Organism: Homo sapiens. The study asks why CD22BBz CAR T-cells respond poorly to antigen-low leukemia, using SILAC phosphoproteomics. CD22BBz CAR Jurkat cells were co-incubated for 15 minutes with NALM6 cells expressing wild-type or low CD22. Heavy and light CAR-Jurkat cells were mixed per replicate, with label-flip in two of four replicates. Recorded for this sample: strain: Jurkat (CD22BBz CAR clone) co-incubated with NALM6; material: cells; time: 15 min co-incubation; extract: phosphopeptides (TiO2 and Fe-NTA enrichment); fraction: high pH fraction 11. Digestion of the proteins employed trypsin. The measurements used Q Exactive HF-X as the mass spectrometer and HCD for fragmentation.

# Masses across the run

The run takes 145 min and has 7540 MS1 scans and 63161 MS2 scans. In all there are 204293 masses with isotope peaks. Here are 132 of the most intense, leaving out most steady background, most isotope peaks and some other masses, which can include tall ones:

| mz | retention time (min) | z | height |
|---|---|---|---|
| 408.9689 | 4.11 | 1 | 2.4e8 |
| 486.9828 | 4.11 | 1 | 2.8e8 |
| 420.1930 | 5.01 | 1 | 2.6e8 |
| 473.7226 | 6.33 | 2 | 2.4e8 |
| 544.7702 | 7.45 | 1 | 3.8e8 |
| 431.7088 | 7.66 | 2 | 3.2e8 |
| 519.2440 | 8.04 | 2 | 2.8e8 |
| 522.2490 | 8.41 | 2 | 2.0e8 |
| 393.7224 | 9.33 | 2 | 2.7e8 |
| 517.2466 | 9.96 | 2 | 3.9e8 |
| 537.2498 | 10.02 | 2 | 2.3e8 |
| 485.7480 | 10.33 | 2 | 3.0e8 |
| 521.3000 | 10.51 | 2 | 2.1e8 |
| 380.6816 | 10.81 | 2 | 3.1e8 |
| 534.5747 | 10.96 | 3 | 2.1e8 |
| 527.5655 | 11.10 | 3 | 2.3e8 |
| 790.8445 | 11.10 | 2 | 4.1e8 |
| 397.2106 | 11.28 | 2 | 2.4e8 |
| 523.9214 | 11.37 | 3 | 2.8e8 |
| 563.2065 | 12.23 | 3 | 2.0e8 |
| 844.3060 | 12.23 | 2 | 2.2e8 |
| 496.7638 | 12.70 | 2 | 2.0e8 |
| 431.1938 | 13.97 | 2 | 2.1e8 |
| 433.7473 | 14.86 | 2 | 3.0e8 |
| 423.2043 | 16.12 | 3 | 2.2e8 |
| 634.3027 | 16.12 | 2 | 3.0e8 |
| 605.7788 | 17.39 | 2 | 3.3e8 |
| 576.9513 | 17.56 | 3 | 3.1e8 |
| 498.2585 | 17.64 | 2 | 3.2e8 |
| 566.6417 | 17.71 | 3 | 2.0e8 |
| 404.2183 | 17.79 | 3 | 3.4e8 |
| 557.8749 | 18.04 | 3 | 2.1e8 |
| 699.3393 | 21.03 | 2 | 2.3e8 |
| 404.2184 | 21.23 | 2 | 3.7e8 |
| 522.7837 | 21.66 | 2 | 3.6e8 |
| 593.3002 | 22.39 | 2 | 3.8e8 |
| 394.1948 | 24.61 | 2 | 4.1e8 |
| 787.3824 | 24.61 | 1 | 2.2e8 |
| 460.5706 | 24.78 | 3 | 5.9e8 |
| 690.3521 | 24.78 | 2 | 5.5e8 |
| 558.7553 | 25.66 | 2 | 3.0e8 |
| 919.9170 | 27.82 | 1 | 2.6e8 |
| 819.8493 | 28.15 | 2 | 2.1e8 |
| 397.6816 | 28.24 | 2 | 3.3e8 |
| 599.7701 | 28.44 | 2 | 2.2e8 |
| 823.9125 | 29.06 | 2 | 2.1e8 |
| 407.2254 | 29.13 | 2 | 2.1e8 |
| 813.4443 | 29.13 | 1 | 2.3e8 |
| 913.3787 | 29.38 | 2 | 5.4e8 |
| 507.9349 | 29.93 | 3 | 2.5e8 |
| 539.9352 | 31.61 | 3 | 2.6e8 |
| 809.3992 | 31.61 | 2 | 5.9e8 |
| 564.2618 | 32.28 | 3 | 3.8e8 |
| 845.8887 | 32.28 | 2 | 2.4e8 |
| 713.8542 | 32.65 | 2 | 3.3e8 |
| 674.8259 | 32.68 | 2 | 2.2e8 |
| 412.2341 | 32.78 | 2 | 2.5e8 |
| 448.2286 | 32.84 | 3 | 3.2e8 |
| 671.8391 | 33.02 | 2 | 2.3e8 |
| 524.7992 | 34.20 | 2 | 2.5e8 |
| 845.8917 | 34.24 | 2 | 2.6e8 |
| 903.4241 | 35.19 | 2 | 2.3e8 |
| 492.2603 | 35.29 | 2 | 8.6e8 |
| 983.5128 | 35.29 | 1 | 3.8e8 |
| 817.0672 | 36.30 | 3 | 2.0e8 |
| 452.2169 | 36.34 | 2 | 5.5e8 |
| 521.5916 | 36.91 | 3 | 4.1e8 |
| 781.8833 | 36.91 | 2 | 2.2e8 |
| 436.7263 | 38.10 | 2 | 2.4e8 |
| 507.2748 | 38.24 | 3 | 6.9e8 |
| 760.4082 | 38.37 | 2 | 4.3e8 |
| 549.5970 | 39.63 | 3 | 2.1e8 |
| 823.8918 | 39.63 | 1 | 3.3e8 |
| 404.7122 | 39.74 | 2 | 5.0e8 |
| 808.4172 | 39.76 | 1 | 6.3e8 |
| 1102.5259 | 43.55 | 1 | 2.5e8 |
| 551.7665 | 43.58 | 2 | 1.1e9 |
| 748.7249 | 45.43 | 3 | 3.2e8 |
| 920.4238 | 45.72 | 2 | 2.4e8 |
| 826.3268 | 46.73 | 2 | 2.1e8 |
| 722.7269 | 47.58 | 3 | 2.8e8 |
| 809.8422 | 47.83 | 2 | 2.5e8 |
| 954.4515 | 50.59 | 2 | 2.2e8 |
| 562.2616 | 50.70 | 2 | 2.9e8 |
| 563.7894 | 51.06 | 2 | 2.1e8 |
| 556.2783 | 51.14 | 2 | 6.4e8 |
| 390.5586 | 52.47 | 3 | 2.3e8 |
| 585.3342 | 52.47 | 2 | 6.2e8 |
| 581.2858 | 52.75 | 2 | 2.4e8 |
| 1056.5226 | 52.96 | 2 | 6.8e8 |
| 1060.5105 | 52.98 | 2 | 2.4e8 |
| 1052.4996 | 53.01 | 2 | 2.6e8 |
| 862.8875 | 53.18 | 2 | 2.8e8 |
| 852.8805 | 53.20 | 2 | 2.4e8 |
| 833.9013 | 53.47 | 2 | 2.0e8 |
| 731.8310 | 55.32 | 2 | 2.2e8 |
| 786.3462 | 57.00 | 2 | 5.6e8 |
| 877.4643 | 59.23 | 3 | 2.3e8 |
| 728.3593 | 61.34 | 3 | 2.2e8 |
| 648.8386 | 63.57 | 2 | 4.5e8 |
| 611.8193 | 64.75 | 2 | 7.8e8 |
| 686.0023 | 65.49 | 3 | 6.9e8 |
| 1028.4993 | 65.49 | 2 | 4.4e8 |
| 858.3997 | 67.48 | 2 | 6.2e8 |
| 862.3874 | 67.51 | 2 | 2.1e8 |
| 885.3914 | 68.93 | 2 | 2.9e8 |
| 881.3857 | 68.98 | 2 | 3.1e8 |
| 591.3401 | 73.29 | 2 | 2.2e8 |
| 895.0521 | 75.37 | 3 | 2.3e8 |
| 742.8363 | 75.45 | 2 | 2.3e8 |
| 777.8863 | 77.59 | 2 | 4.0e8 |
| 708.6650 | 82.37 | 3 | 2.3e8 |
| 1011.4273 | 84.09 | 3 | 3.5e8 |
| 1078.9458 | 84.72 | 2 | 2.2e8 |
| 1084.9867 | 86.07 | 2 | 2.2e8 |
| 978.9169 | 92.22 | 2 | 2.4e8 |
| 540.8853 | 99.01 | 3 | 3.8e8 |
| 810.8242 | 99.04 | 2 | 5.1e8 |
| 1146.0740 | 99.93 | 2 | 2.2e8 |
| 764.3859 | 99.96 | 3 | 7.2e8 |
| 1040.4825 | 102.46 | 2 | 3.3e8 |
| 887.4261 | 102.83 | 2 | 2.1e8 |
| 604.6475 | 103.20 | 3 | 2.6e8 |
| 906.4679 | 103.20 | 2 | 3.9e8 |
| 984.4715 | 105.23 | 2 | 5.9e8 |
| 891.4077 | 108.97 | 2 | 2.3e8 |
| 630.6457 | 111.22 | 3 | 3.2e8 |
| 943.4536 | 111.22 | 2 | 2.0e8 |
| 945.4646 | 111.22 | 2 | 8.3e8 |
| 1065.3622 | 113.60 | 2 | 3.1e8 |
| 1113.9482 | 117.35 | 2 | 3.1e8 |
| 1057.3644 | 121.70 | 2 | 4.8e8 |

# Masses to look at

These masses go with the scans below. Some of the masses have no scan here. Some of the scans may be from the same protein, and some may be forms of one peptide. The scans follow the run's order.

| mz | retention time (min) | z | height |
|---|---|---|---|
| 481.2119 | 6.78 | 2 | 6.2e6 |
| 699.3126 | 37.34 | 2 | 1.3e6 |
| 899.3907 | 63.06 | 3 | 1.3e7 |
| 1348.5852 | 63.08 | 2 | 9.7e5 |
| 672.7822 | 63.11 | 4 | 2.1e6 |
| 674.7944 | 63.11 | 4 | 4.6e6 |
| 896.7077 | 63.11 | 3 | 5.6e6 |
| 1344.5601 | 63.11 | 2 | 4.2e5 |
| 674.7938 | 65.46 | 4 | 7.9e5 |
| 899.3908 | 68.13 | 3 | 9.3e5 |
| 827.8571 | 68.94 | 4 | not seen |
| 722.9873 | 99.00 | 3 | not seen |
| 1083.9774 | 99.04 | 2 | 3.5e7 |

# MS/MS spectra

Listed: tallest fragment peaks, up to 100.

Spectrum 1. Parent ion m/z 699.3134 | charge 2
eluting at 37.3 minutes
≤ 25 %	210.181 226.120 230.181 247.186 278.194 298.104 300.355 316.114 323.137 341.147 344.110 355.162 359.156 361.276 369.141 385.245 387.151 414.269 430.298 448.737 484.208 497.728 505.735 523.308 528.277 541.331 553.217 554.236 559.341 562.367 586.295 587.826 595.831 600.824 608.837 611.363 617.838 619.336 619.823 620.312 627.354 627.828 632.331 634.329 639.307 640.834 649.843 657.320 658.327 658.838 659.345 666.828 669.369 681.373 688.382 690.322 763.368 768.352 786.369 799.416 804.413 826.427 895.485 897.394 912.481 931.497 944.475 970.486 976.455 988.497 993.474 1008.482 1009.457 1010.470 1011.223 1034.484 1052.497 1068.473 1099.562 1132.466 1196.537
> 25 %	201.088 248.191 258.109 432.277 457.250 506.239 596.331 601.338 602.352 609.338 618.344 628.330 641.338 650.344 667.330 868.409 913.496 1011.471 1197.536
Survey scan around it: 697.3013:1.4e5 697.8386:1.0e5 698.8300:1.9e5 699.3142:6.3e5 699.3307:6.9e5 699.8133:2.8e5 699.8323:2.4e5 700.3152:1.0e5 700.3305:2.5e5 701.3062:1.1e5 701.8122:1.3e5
Labelled peaks: y3 +PLK(+4.03) = 361.276, y4 +S(+79.97) = 528.277, y5 +E = 657.320, y6 +E = 786.369, y8 +PQ = 1011.471, y8(2+) = 506.239, y10 +GE = 1197.536, b2 +AE = 201.088, b3 +G = 258.109, b4 +E = 387.151, b5 +P = 484.208, y4-H3PO4 = 430.298, y5-H3PO4 = 559.341, y5-H2O = 639.307, y6-H3PO4 = 688.382, y6-H2O = 768.352, y7-NH3 = 897.394, y8-H3PO4 = 913.496, y8-H3PO4(2+) = 457.250, y8-NH3(2+) = 497.728, y10-H3PO4 = 1099.562, b4-H2O = 369.141, a4 = 359.156, EGE-H2O internal = 298.104, EGE internal = 316.114, EPQ internal = 355.162
Top hit: AEGEPQEES(+79.97)PLK(+4.03) (95%)
Protein: Bcl-2-associated transcription factor 1 (BCLAF1, Q9NYF8)

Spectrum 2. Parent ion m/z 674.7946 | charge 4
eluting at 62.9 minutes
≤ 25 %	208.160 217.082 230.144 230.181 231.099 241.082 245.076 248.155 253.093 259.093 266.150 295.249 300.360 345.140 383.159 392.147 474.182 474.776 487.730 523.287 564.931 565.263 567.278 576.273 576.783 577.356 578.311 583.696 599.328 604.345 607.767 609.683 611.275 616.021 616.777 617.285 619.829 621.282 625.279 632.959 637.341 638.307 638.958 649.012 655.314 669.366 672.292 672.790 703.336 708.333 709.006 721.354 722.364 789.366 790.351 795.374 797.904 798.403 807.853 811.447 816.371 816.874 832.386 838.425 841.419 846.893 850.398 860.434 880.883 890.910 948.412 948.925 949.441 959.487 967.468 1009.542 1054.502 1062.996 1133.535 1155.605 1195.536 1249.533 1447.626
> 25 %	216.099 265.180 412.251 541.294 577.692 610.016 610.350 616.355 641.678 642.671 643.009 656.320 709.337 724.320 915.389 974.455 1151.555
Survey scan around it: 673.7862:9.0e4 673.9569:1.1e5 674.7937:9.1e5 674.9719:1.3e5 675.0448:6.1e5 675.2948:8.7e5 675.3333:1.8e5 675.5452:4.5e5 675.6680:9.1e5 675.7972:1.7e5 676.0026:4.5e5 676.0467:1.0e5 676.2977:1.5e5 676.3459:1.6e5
Labelled peaks: y2 +NK(+4.03) = 265.180, y3 +F = 412.251, y4 +E = 541.294, y5 +D = 656.320, y10 = 1249.533, y10(2+) = 625.279, b2 +SQ = 216.099, b3 +E = 345.140, b4 +E = 474.182, b10 = 1195.536, b12 +HD = 1447.626, b12(2+) = 724.320, b14(2+) +PS = 816.371, b15(2+) +E = 880.883, y2-NH3 = 248.155, y4-H2O = 523.287, y5-H2O = 638.307, y7-H3PO4 = 838.425, y8-H3PO4 = 967.468, y9-H3PO4 = 1054.502, y10-H3PO4 = 1151.555, y10-H3PO4(2+) = 576.273, y15-H3PO4(2+) = 890.910, y16-H3PO4(2+) = 948.412, y18-H3PO4(2+) = 1062.996, b14-NH3(2+) = 807.853, b16-H3PO4(2+) = 915.389, DEF internal = 392.147, PK(+4.03)DTFE internal = 722.364, b14(2+) M+1 = 816.874
Top hit: SQEEPK(+4.03)DTFEHDPSES(+79.97)IDEFNK(+4.03) (95%)
Protein: Bcl-2-associated transcription factor 1 (BCLAF1, Q9NYF8)

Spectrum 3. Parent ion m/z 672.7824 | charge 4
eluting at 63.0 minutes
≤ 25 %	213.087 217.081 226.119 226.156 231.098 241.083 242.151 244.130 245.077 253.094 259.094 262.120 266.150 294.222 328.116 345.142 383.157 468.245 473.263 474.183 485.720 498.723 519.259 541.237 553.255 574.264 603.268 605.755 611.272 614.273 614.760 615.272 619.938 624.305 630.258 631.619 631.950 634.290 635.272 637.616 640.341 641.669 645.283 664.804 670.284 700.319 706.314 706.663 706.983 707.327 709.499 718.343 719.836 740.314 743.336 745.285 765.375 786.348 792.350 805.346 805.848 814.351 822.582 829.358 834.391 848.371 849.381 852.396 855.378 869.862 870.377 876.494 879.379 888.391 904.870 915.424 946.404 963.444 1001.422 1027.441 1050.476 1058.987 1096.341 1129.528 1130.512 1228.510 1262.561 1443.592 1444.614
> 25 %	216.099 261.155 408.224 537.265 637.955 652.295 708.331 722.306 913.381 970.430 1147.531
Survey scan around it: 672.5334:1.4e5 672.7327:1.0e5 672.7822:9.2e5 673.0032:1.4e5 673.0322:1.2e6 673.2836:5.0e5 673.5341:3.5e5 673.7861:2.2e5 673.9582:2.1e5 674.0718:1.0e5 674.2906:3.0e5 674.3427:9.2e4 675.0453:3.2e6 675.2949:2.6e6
Relative to scan 2, this peptide measures about 8.05 Da lighter. Shared peaks include scan 2's b2, b3 and b4.
Labelled peaks: y2 +NK = 261.155, y3 +F = 408.224, y4 +E = 537.265, y5 +D = 652.295, y6 +I = 765.375, y7 +S = 852.396, b2 +SQ = 216.099, b3 +E = 345.142, b4 +E = 474.183, b7 +PKD = 814.351, b11(2+) = 664.804, b12 +D = 1443.592, b12(2+) = 722.306, y2-NH3 = 244.130, y4-H2O = 519.259, y5-H2O = 634.290, y5-NH3 = 635.272, y7-H2O = 834.391, y8-H2O = 963.444, y9-H3PO4 = 1050.476, y10-H3PO4 = 1147.531, y10-H3PO4(2+) = 574.264, y11-H3PO4 = 1262.561, y12-H3PO4(2+) = 700.319, y16-H3PO4(2+) = 946.404, y18-H3PO4(2+) = 1058.987, y20-NH3(2+) = 1228.510, b3-NH3 = 328.116, b14-H3PO4(2+) = 805.346, b15-H3PO4(2+) = 869.862, b16-H3PO4(2+) = 913.381, b18-H3PO4(2+) = 1027.441, DP internal = 213.087, DT internal = 217.081, PK internal = 226.156, EE-CO internal = 231.098, EE-H2O internal = 241.083, DE internal = 245.077, HD internal = 253.094, EE internal = 259.094, FN internal = 262.120, PKDTFE internal = 718.343, b14-H3PO4(2+) M+1 = 805.848
Top hit: SQEEPKDTFEHDPS(+79.97)ESIDEFNK (85%) or SQEEPKDTFEHDPSES(+79.97)IDEFNK (10%)
Too few site-determining ions to place the modification firmly.
Protein: Bcl-2-associated transcription factor 1 (BCLAF1, Q9NYF8)

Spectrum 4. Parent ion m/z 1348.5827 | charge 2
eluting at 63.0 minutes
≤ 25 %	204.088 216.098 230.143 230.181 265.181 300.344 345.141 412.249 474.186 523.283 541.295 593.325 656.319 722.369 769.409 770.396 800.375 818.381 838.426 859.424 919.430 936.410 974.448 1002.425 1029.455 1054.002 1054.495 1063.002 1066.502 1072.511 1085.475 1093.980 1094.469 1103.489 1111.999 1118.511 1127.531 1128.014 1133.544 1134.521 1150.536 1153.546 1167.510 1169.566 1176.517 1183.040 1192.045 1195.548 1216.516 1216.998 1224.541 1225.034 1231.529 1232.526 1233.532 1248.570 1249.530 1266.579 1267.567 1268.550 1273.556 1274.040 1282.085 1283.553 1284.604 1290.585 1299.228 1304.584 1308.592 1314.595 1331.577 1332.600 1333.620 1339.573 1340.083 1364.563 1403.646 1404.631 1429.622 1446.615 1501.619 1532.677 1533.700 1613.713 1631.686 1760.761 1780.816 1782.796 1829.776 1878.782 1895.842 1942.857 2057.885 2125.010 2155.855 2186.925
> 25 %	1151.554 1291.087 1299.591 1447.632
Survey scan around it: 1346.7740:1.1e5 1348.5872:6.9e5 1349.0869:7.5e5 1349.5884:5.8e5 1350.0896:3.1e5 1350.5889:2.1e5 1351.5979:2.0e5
Same neutral mass as scan 2, at another charge and at about the same time. Shared peaks include that scan's b4, b10, b12, y2, y3, y4, y5 and y10.
Labelled peaks: y2 +NK(+4.03) = 265.181, y3 +F = 412.249, y4 +E = 541.295, y5 +D = 656.319, y6 +I = 769.409, y7 +S(+79.97) = 936.410, y10 +PSE = 1249.530, y11 +D = 1364.563, y12 +H = 1501.619, y15 +TFE = 1878.782, y18(2+) +PK(+4.03)D = 1111.999, y19(2+) +E = 1176.517, b2 +SQ = 216.098, b3 +E = 345.141, b4 +E = 474.186, b7 +PK(+4.03)D = 818.381, b8 +T = 919.430, b9 +F = 1066.502, b10 +E = 1195.548, b11 +H = 1332.600, b12 +D = 1447.632, b15 +PSE = 1760.761, b18 +S(+79.97)ID = 2155.855, y4-H2O = 523.283, y7-H3PO4 = 838.426, y9-H3PO4 = 1054.495, y10-H3PO4 = 1151.554, y10-H2O = 1231.529, y10-NH3 = 1232.526, y11-H3PO4 = 1266.579, y12-H3PO4 = 1403.646, y13-H3PO4 = 1532.677, y15-H3PO4 = 1780.816, y16-H3PO4 = 1895.842, y18-H3PO4 = 2125.010, y18-H3PO4(2+) = 1063.002, y18-NH3(2+) = 1103.489, y19-H3PO4(2+) = 1127.531, y20-H3PO4(2+) = 1192.045, b7-H2O = 800.375, b11-H2O = 1314.595, b12-H2O = 1429.622, b14-H2O = 1613.713, b16-H3PO4 = 1829.776, b17-H3PO4 = 1942.857, b18-H3PO4 = 2057.885, b18-H3PO4(2+) = 1029.455, b19-H3PO4 = 2186.925, b19-H3PO4(2+) = 1093.980, b20-H3PO4(2+) = 1167.510, b21-H3PO4(2+) = 1224.541, p-H3PO4(2+) = 1299.591, p-H2O(2+) = 1339.573, p-NH3(2+) = 1340.083, PK(+4.03) internal = 230.181, PK(+4.03)DTF internal = 593.325, PK(+4.03)DTFE internal = 722.369, b21-H3PO4(2+) M+1 = 1225.034, y10-NH3 M+1 = 1233.532
Top hit: SQEEPK(+4.03)DTFEHDPSES(+79.97)IDEFNK(+4.03) (99%)
Protein: Bcl-2-associated transcription factor 1 (BCLAF1, Q9NYF8)

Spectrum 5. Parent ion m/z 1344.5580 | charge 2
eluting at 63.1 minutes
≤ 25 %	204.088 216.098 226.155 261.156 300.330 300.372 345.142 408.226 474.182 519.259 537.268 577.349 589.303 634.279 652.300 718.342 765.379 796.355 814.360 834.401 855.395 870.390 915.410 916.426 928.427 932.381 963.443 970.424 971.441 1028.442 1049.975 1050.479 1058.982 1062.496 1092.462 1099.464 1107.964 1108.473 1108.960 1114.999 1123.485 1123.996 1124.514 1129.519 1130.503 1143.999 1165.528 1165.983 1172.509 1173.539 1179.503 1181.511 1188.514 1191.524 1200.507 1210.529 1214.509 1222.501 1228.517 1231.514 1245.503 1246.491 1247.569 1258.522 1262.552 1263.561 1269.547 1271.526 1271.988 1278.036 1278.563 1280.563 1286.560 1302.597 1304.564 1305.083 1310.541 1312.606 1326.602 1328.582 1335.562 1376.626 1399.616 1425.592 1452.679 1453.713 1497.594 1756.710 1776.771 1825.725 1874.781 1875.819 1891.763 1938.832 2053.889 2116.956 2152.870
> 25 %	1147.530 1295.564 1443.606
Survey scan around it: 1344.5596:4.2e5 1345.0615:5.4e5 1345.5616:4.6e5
Same neutral mass as scan 3, in a different charge state and at about the same time. A modification may sit on another residue here, which would move the fragments between the two sites. Shared peaks include scan 3's b4, b7, b12, y2, y3, y4, y5 and y6.
Labelled peaks: y2 +NK = 261.156, y3 +F = 408.226, y4 +E = 537.268, y5 +D = 652.300, y6 +I = 765.379, y7 +S(+79.97) = 932.381, y10 +PSE = 1245.503, y12 +HD = 1497.594, y18(2+) = 1107.964, b2 +SQ = 216.098, b3 +E = 345.142, b4 +E = 474.182, b7 +PKD = 814.360, b8 +T = 915.410, b10 +FE = 1191.524, b11 +H = 1328.582, b12 +D = 1443.606, y4-H2O = 519.259, y5-H2O = 634.279, y7-H3PO4 = 834.401, y8-H3PO4 = 963.443, y9-H3PO4 = 1050.479, y10-H3PO4 = 1147.530, y11-H3PO4 = 1262.552, y12-H3PO4 = 1399.616, y15-H3PO4 = 1776.771, y18-H3PO4 = 2116.956, y18-H3PO4(2+) = 1058.982, y18-NH3(2+) = 1099.464, b7-H2O = 796.355, b12-H2O = 1425.592, b17-H3PO4 = 1938.832, b18-H3PO4 = 2053.889, b21-H3PO4(2+) = 1222.501, p-H3PO4(2+) = 1295.564, p-H2O(2+) = 1335.562, PK internal = 226.155, PKDTF internal = 589.303, PKDTFE internal = 718.342, y18(2+) M+1 = 1108.473, y11-H3PO4 M+1 = 1263.561
Top hit: SQEEPKDTFEHDPSES(+79.97)IDEFNK (98%)
Protein: Bcl-2-associated transcription factor 1 (BCLAF1, Q9NYF8)

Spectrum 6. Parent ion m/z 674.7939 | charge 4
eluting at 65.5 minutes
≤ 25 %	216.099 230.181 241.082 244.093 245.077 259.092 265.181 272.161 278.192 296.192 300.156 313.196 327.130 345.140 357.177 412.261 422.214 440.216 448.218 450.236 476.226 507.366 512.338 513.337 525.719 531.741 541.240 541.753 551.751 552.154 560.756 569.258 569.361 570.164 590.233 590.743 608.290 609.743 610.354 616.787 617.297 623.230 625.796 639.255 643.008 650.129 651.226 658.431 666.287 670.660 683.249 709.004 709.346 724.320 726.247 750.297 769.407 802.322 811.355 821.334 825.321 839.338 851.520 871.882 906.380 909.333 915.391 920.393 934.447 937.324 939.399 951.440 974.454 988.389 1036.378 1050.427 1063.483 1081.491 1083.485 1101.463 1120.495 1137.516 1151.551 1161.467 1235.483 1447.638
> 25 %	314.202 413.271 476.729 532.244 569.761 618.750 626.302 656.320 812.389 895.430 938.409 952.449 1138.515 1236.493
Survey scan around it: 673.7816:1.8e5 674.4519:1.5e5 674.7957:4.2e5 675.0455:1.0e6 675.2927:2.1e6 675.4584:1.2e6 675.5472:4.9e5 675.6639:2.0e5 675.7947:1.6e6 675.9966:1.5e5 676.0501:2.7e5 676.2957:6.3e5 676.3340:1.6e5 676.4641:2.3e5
Labelled peaks: y2 +NK(+4.03) = 265.181, y5 +DEF = 656.320, y6 +I = 769.407, b2 +SQ = 216.099, b3 +E = 345.140, b12 = 1447.638, b12(2+) = 724.320, y10-H3PO4 = 1151.551, y16-H2O(2+) = 988.389, b3-H2O = 327.130, b15-H3PO4(2+) = 871.882, b16-H3PO4(2+) = 915.391
Top hit: SQEEPK(+4.03)DTFEHDPS(+79.97)ESIDEFNK(+4.03) (30%) or SQEEPK(+4.03)DTFEHDPSES(+79.97)IDEFNK(+4.03) (30%) or anything else (40%)
Too few site-determining ions to place the modification firmly.
Protein: Bcl-2-associated transcription factor 1 (BCLAF1, Q9NYF8), if the peptide is right

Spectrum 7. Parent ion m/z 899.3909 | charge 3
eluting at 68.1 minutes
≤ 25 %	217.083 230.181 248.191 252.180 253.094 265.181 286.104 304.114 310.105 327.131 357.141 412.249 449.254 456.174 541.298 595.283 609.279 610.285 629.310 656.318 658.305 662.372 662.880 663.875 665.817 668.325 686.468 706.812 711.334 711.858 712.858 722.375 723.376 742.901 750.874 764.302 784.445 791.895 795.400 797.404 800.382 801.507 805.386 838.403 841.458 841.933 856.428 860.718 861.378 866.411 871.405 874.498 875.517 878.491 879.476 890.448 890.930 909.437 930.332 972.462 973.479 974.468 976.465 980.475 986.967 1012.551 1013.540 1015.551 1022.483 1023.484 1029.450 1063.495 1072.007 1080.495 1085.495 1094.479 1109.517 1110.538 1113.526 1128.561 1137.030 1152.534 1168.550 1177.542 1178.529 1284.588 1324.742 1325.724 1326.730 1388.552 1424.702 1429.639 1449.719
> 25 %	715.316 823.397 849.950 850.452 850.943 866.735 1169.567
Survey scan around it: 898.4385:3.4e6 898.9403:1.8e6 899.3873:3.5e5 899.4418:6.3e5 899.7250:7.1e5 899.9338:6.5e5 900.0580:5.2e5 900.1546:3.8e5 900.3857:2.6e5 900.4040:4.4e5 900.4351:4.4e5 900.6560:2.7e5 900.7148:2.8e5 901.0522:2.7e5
The same neutral mass as scan 4, at another charge, but 5 min later. A modification may sit on another residue here, which would move the fragments between the two sites. Recurring here: scan 4's y2, y3, y4 and y5.
Labelled peaks: y2 +NK(+4.03) = 265.181, y3 +F = 412.249, y4 +E = 541.298, y5 +D = 656.318, y7 +SI = 856.428, y10 +PSE = 1169.567, y11 +D = 1284.588, y12(2+) +H = 711.334, y17(2+) = 1023.484, y18(2+) +P = 1072.007, b12(2+) = 764.302, y10-NH3 = 1152.534, y18-NH3(2+) = 1063.495, b3-H3PO4 = 327.131, b4-H3PO4 = 456.174, b7-H3PO4 = 800.382, b10-H3PO4 = 1177.542, b12-H3PO4(2+) = 715.316, b18-H3PO4(2+) = 1029.450, p-H3PO4(3+) = 866.735, SES-H2O internal = 286.104, SES internal = 304.114
Top hit: S(+79.97)QEEPK(+4.03)DTFEHDPSESIDEFNK(+4.03) (99%)
Protein: Bcl-2-associated transcription factor 1 (BCLAF1, Q9NYF8)

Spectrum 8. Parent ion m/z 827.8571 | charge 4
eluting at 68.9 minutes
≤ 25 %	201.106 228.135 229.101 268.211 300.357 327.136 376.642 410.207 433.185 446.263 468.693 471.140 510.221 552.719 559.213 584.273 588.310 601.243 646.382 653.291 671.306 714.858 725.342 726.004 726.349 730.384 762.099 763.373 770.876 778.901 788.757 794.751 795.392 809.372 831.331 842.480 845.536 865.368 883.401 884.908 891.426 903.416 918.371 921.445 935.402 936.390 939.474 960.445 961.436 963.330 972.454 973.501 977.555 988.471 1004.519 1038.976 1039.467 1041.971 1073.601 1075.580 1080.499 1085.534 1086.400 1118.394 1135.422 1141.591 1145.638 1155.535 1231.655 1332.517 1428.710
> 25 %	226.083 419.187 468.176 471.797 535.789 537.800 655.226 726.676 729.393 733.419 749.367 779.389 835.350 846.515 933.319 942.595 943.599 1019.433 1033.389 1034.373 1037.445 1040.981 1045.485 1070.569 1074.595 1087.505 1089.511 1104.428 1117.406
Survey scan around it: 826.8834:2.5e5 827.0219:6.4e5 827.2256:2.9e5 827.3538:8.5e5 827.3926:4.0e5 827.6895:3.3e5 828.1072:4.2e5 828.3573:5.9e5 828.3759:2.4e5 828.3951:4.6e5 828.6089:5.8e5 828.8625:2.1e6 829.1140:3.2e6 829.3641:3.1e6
Labelled peaks: y7 = 729.393, y8 +L = 842.480, y9 +M = 973.501, y10 +P = 1070.569, y10(2+) = 535.789, y11 +A = 1141.591, y20(2+) = 1038.976, y21(2+) +P = 1087.505, y21(3+) = 725.342, b8 = 963.330, b9 +A = 1034.373, b10 +T = 1135.422, b4-H3PO4 = 471.140, b6-H3PO4 = 655.226, b7-H3PO4(2+) = 376.642, b8-H3PO4 = 865.368, b8-H3PO4(2+) = 433.185, b9-H3PO4 = 936.390, b10-H3PO4 = 1037.445, b10-H2O = 1117.406, b10-H2O(2+) = 559.213, PPSQ internal = 410.207, PPSQSS internal = 584.273
Top hit: S(+79.97)PHS(+79.97)PSPIATPPSQSSSC(+57.02)SDAPMLSTVHSAK (80%) or S(+79.97)PHSPS(+79.97)PIATPPSQSSSC(+57.02)SDAPMLSTVHSAK (5%) or anything else (15%)
Too few site-determining ions to place the modification firmly.
Protein: Bcl-2-associated transcription factor 1 (BCLAF1, Q9NYF8)

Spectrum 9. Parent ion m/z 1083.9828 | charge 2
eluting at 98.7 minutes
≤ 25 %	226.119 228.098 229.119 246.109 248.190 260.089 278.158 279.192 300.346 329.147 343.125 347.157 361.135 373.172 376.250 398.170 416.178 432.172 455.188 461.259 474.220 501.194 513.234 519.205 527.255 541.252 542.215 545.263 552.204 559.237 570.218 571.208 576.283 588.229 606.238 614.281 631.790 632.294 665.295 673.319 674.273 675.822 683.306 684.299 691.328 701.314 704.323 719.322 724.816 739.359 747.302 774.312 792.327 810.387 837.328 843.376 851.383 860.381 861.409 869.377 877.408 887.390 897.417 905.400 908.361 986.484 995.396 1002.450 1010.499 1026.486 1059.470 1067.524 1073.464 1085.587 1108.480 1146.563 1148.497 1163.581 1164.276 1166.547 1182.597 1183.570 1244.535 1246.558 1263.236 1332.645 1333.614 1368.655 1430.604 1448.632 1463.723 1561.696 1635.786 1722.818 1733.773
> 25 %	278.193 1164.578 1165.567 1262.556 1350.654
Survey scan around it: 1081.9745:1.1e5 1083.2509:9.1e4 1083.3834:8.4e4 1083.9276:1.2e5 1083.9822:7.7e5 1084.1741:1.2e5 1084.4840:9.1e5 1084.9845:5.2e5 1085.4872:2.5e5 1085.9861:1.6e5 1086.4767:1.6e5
Labelled peaks: y2 +PR(+6.02) = 278.193, y4 +NS(+79.97) = 559.237, y6 +YD = 837.328, y7 +A = 908.361, y8 +S = 995.396, y9 +L = 1108.480, y11 +PG = 1262.556, y11(2+) = 631.790, y12 +W = 1448.632, y12(2+) = 724.816, y13 +I = 1561.696, y15 +GD = 1733.773, b3 +SSA = 246.109, b4 +T = 347.157, b7 +SGD = 606.238, b8 +I = 719.322, b9 +W = 905.400, b10 +P = 1002.450, b11 +G = 1059.470, y4-H3PO4 = 461.259, y4-NH3 = 542.215, y5-H3PO4 = 576.283, y6-H3PO4 = 739.359, y7-H3PO4 = 810.387, y8-H3PO4 = 897.417, y9-H3PO4 = 1010.499, y10-H3PO4 = 1067.524, y11-H3PO4 = 1164.578, y11-H2O = 1244.535, y12-H3PO4 = 1350.654, y12-H2O = 1430.604, y12-H3PO4(2+) = 675.822, y13-H3PO4 = 1463.723, y15-H3PO4 = 1635.786, y16-H3PO4 = 1722.818, b3-H2O = 228.098, b4-H2O = 329.147, b5-H2O = 416.178, b7-H2O = 588.229, b8-H2O = 701.314, b9-H2O = 887.390, a8 = 691.328, a9 = 877.408, DI internal = 229.119, SGD internal = 260.089, TSGD internal = 361.135, SGDI internal = 373.172
Top hit: SSATSGDIWPGLSAYDNS(+79.97)PR(+6.02) (99%)
Protein: Bcl-2-associated transcription factor 1 (BCLAF1, Q9NYF8)

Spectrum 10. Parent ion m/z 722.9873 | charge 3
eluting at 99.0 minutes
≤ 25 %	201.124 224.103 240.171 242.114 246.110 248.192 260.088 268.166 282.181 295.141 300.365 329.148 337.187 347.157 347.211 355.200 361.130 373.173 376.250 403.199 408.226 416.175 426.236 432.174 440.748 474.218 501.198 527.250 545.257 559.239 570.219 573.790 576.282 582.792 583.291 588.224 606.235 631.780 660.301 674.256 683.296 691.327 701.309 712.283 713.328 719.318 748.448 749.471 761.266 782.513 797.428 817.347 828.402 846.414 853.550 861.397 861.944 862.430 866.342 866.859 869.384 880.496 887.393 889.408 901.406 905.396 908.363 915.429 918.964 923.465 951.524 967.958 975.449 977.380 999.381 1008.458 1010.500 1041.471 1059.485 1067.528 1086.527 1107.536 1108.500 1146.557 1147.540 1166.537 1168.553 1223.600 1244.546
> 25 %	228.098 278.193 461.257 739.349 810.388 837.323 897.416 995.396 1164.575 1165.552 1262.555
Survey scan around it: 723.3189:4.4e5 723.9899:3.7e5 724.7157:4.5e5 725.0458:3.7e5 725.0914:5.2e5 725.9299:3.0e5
Same neutral mass as scan 9, at another charge and at about the same time. Shared peaks include scan 9's b11, y2, y4, y6, y7, y8, y11 and y11(2+).
Labelled peaks: y2 +PR(+6.02) = 278.193, y4 +NS(+79.97) = 559.239, y5 +D = 674.256, y6 +Y = 837.323, y7 +A = 908.363, y8 +S = 995.396, y11 +PGL = 1262.555, y11(2+) = 631.780, b3 +SSA = 246.110, b4 +T = 347.157, b7 +SGD = 606.235, b8 +I = 719.318, b9 +W = 905.396, b11 +PG = 1059.485, y3-H3PO4 = 347.211, y4-H3PO4 = 461.257, y5-H3PO4 = 576.282, y6-H3PO4 = 739.349, y7-H3PO4 = 810.388, y8-H3PO4 = 897.416, y8-H2O = 977.380, y9-H3PO4 = 1010.500, y10-H3PO4 = 1067.528, y11-H3PO4 = 1164.575, y11-H2O = 1244.546, y11-H3PO4(2+) = 582.792, b3-H2O = 228.098, b4-H2O = 329.148, b5-H2O = 416.175, b7-H2O = 588.224, b8-H2O = 701.309, b9-H2O = 887.393, b11-H2O = 1041.471, a8 = 691.327, LS internal = 201.124, SGD internal = 260.088, PGL internal = 268.166, PGLS internal = 355.200, SGDI internal = 373.173, PGLSA internal = 426.236, y11-H3PO4(2+) M+1 = 583.291
Top hit: SSATSGDIWPGLSAYDNS(+79.97)PR(+6.02) (99%)
Protein: Bcl-2-associated transcription factor 1 (BCLAF1, Q9NYF8)

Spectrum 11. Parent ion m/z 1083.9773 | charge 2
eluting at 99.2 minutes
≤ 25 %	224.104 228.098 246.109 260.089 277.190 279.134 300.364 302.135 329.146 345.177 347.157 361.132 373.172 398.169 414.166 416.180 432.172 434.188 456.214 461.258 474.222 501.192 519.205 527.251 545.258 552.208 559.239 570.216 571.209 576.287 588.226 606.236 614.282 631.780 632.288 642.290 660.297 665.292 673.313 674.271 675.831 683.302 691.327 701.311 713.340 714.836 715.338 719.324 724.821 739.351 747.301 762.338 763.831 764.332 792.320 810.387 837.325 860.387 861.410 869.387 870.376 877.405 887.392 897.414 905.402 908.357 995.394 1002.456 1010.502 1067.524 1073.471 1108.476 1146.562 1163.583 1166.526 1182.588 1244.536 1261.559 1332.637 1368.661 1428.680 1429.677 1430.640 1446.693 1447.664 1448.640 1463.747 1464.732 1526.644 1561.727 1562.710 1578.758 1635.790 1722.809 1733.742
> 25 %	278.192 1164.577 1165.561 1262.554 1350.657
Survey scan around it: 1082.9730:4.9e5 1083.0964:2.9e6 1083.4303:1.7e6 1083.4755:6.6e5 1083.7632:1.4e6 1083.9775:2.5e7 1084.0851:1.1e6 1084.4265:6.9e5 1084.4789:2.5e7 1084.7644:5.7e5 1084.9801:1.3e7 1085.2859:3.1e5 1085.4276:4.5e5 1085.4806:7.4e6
Same neutral mass as scan 10, in a different charge state and at about the same time. Recurring here: scan 10's b9, y2, y4, y6, y7, y8, y11 and y11(2+).
Labelled peaks: y2 +PR(+6.02) = 278.192, y4 +NS(+79.97) = 559.239, y6 +YD = 837.325, y7 +A = 908.357, y8 +S = 995.394, y9 +L = 1108.476, y11 +PG = 1262.554, y11(2+) = 631.780, y12 +W = 1448.640, y12(2+) = 724.821, y13 +I = 1561.727, b3 +SSA = 246.109, b4 +T = 347.157, b5 +S = 434.188, b7 +GD = 606.236, b8 +I = 719.324, b9 +W = 905.402, b10 +P = 1002.456, y4-H3PO4 = 461.258, y5-H3PO4 = 576.287, y6-H3PO4 = 739.351, y7-H3PO4 = 810.387, y8-H3PO4 = 897.414, y9-H3PO4 = 1010.502, y10-H3PO4 = 1067.524, y11-H3PO4 = 1164.577, y11-H2O = 1244.536, y12-H3PO4 = 1350.657, y12-H2O = 1430.640, y12-H3PO4(2+) = 675.831, y13-H3PO4 = 1463.747, y14-H3PO4 = 1578.758, y15-H3PO4 = 1635.790, y16-H3PO4 = 1722.809, b3-H2O = 228.098, b4-H2O = 329.146, b5-H2O = 416.180, b7-H2O = 588.226, b8-H2O = 701.311, b9-H2O = 887.392, a8 = 691.327, a9 = 877.405, SGD internal = 260.089, SGDI internal = 373.172
Top hit: SSATSGDIWPGLSAYDNS(+79.97)PR(+6.02) (99%)
Protein: Bcl-2-associated transcription factor 1 (BCLAF1, Q9NYF8)

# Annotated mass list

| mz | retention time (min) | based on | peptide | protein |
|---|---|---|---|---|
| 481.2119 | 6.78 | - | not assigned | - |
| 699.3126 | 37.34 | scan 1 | AEGEPQEES(+79.97)PLK(+4.03) | BCLAF1 |
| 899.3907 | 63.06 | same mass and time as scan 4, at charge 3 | SQEEPK(+4.03)DTFEHDPSES(+79.97)IDEFNK(+4.03) | BCLAF1 |
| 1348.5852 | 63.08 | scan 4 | SQEEPK(+4.03)DTFEHDPSES(+79.97)IDEFNK(+4.03) | BCLAF1 |
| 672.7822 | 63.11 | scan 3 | SQEEPKDTFEHDPS(+79.97)ESIDEFNK (site uncertain) | BCLAF1 |
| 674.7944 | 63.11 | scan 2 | SQEEPK(+4.03)DTFEHDPSES(+79.97)IDEFNK(+4.03) | BCLAF1 |
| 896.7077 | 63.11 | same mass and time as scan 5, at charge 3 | SQEEPKDTFEHDPSES(+79.97)IDEFNK | BCLAF1 |
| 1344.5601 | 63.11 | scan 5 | SQEEPKDTFEHDPSES(+79.97)IDEFNK | BCLAF1 |
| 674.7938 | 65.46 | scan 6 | SQEEPK(+4.03)DTFEHDPS(+79.97)ESIDEFNK(+4.03) (only a guess) | BCLAF1, if the peptide is right |
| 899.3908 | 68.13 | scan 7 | S(+79.97)QEEPK(+4.03)DTFEHDPSESIDEFNK(+4.03) | BCLAF1 |
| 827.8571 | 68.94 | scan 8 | S(+79.97)PHS(+79.97)PSPIATPPSQSSSC(+57.02)SDAPMLSTVHSAK (site uncertain) | BCLAF1 |
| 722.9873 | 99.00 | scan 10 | SSATSGDIWPGLSAYDNS(+79.97)PR(+6.02) | BCLAF1 |
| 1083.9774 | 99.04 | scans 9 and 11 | SSATSGDIWPGLSAYDNS(+79.97)PR(+6.02) | BCLAF1 |

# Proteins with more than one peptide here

- Scans 1, 2, 3, 4, 5, 7, 8, 9, 10 and 11: 4 peptides of Bcl-2-associated transcription factor 1 (BCLAF1, Q9NYF8). These scans cover residues 169-180 and 183-255 of its 920 residues. Scan 6 may belong here too.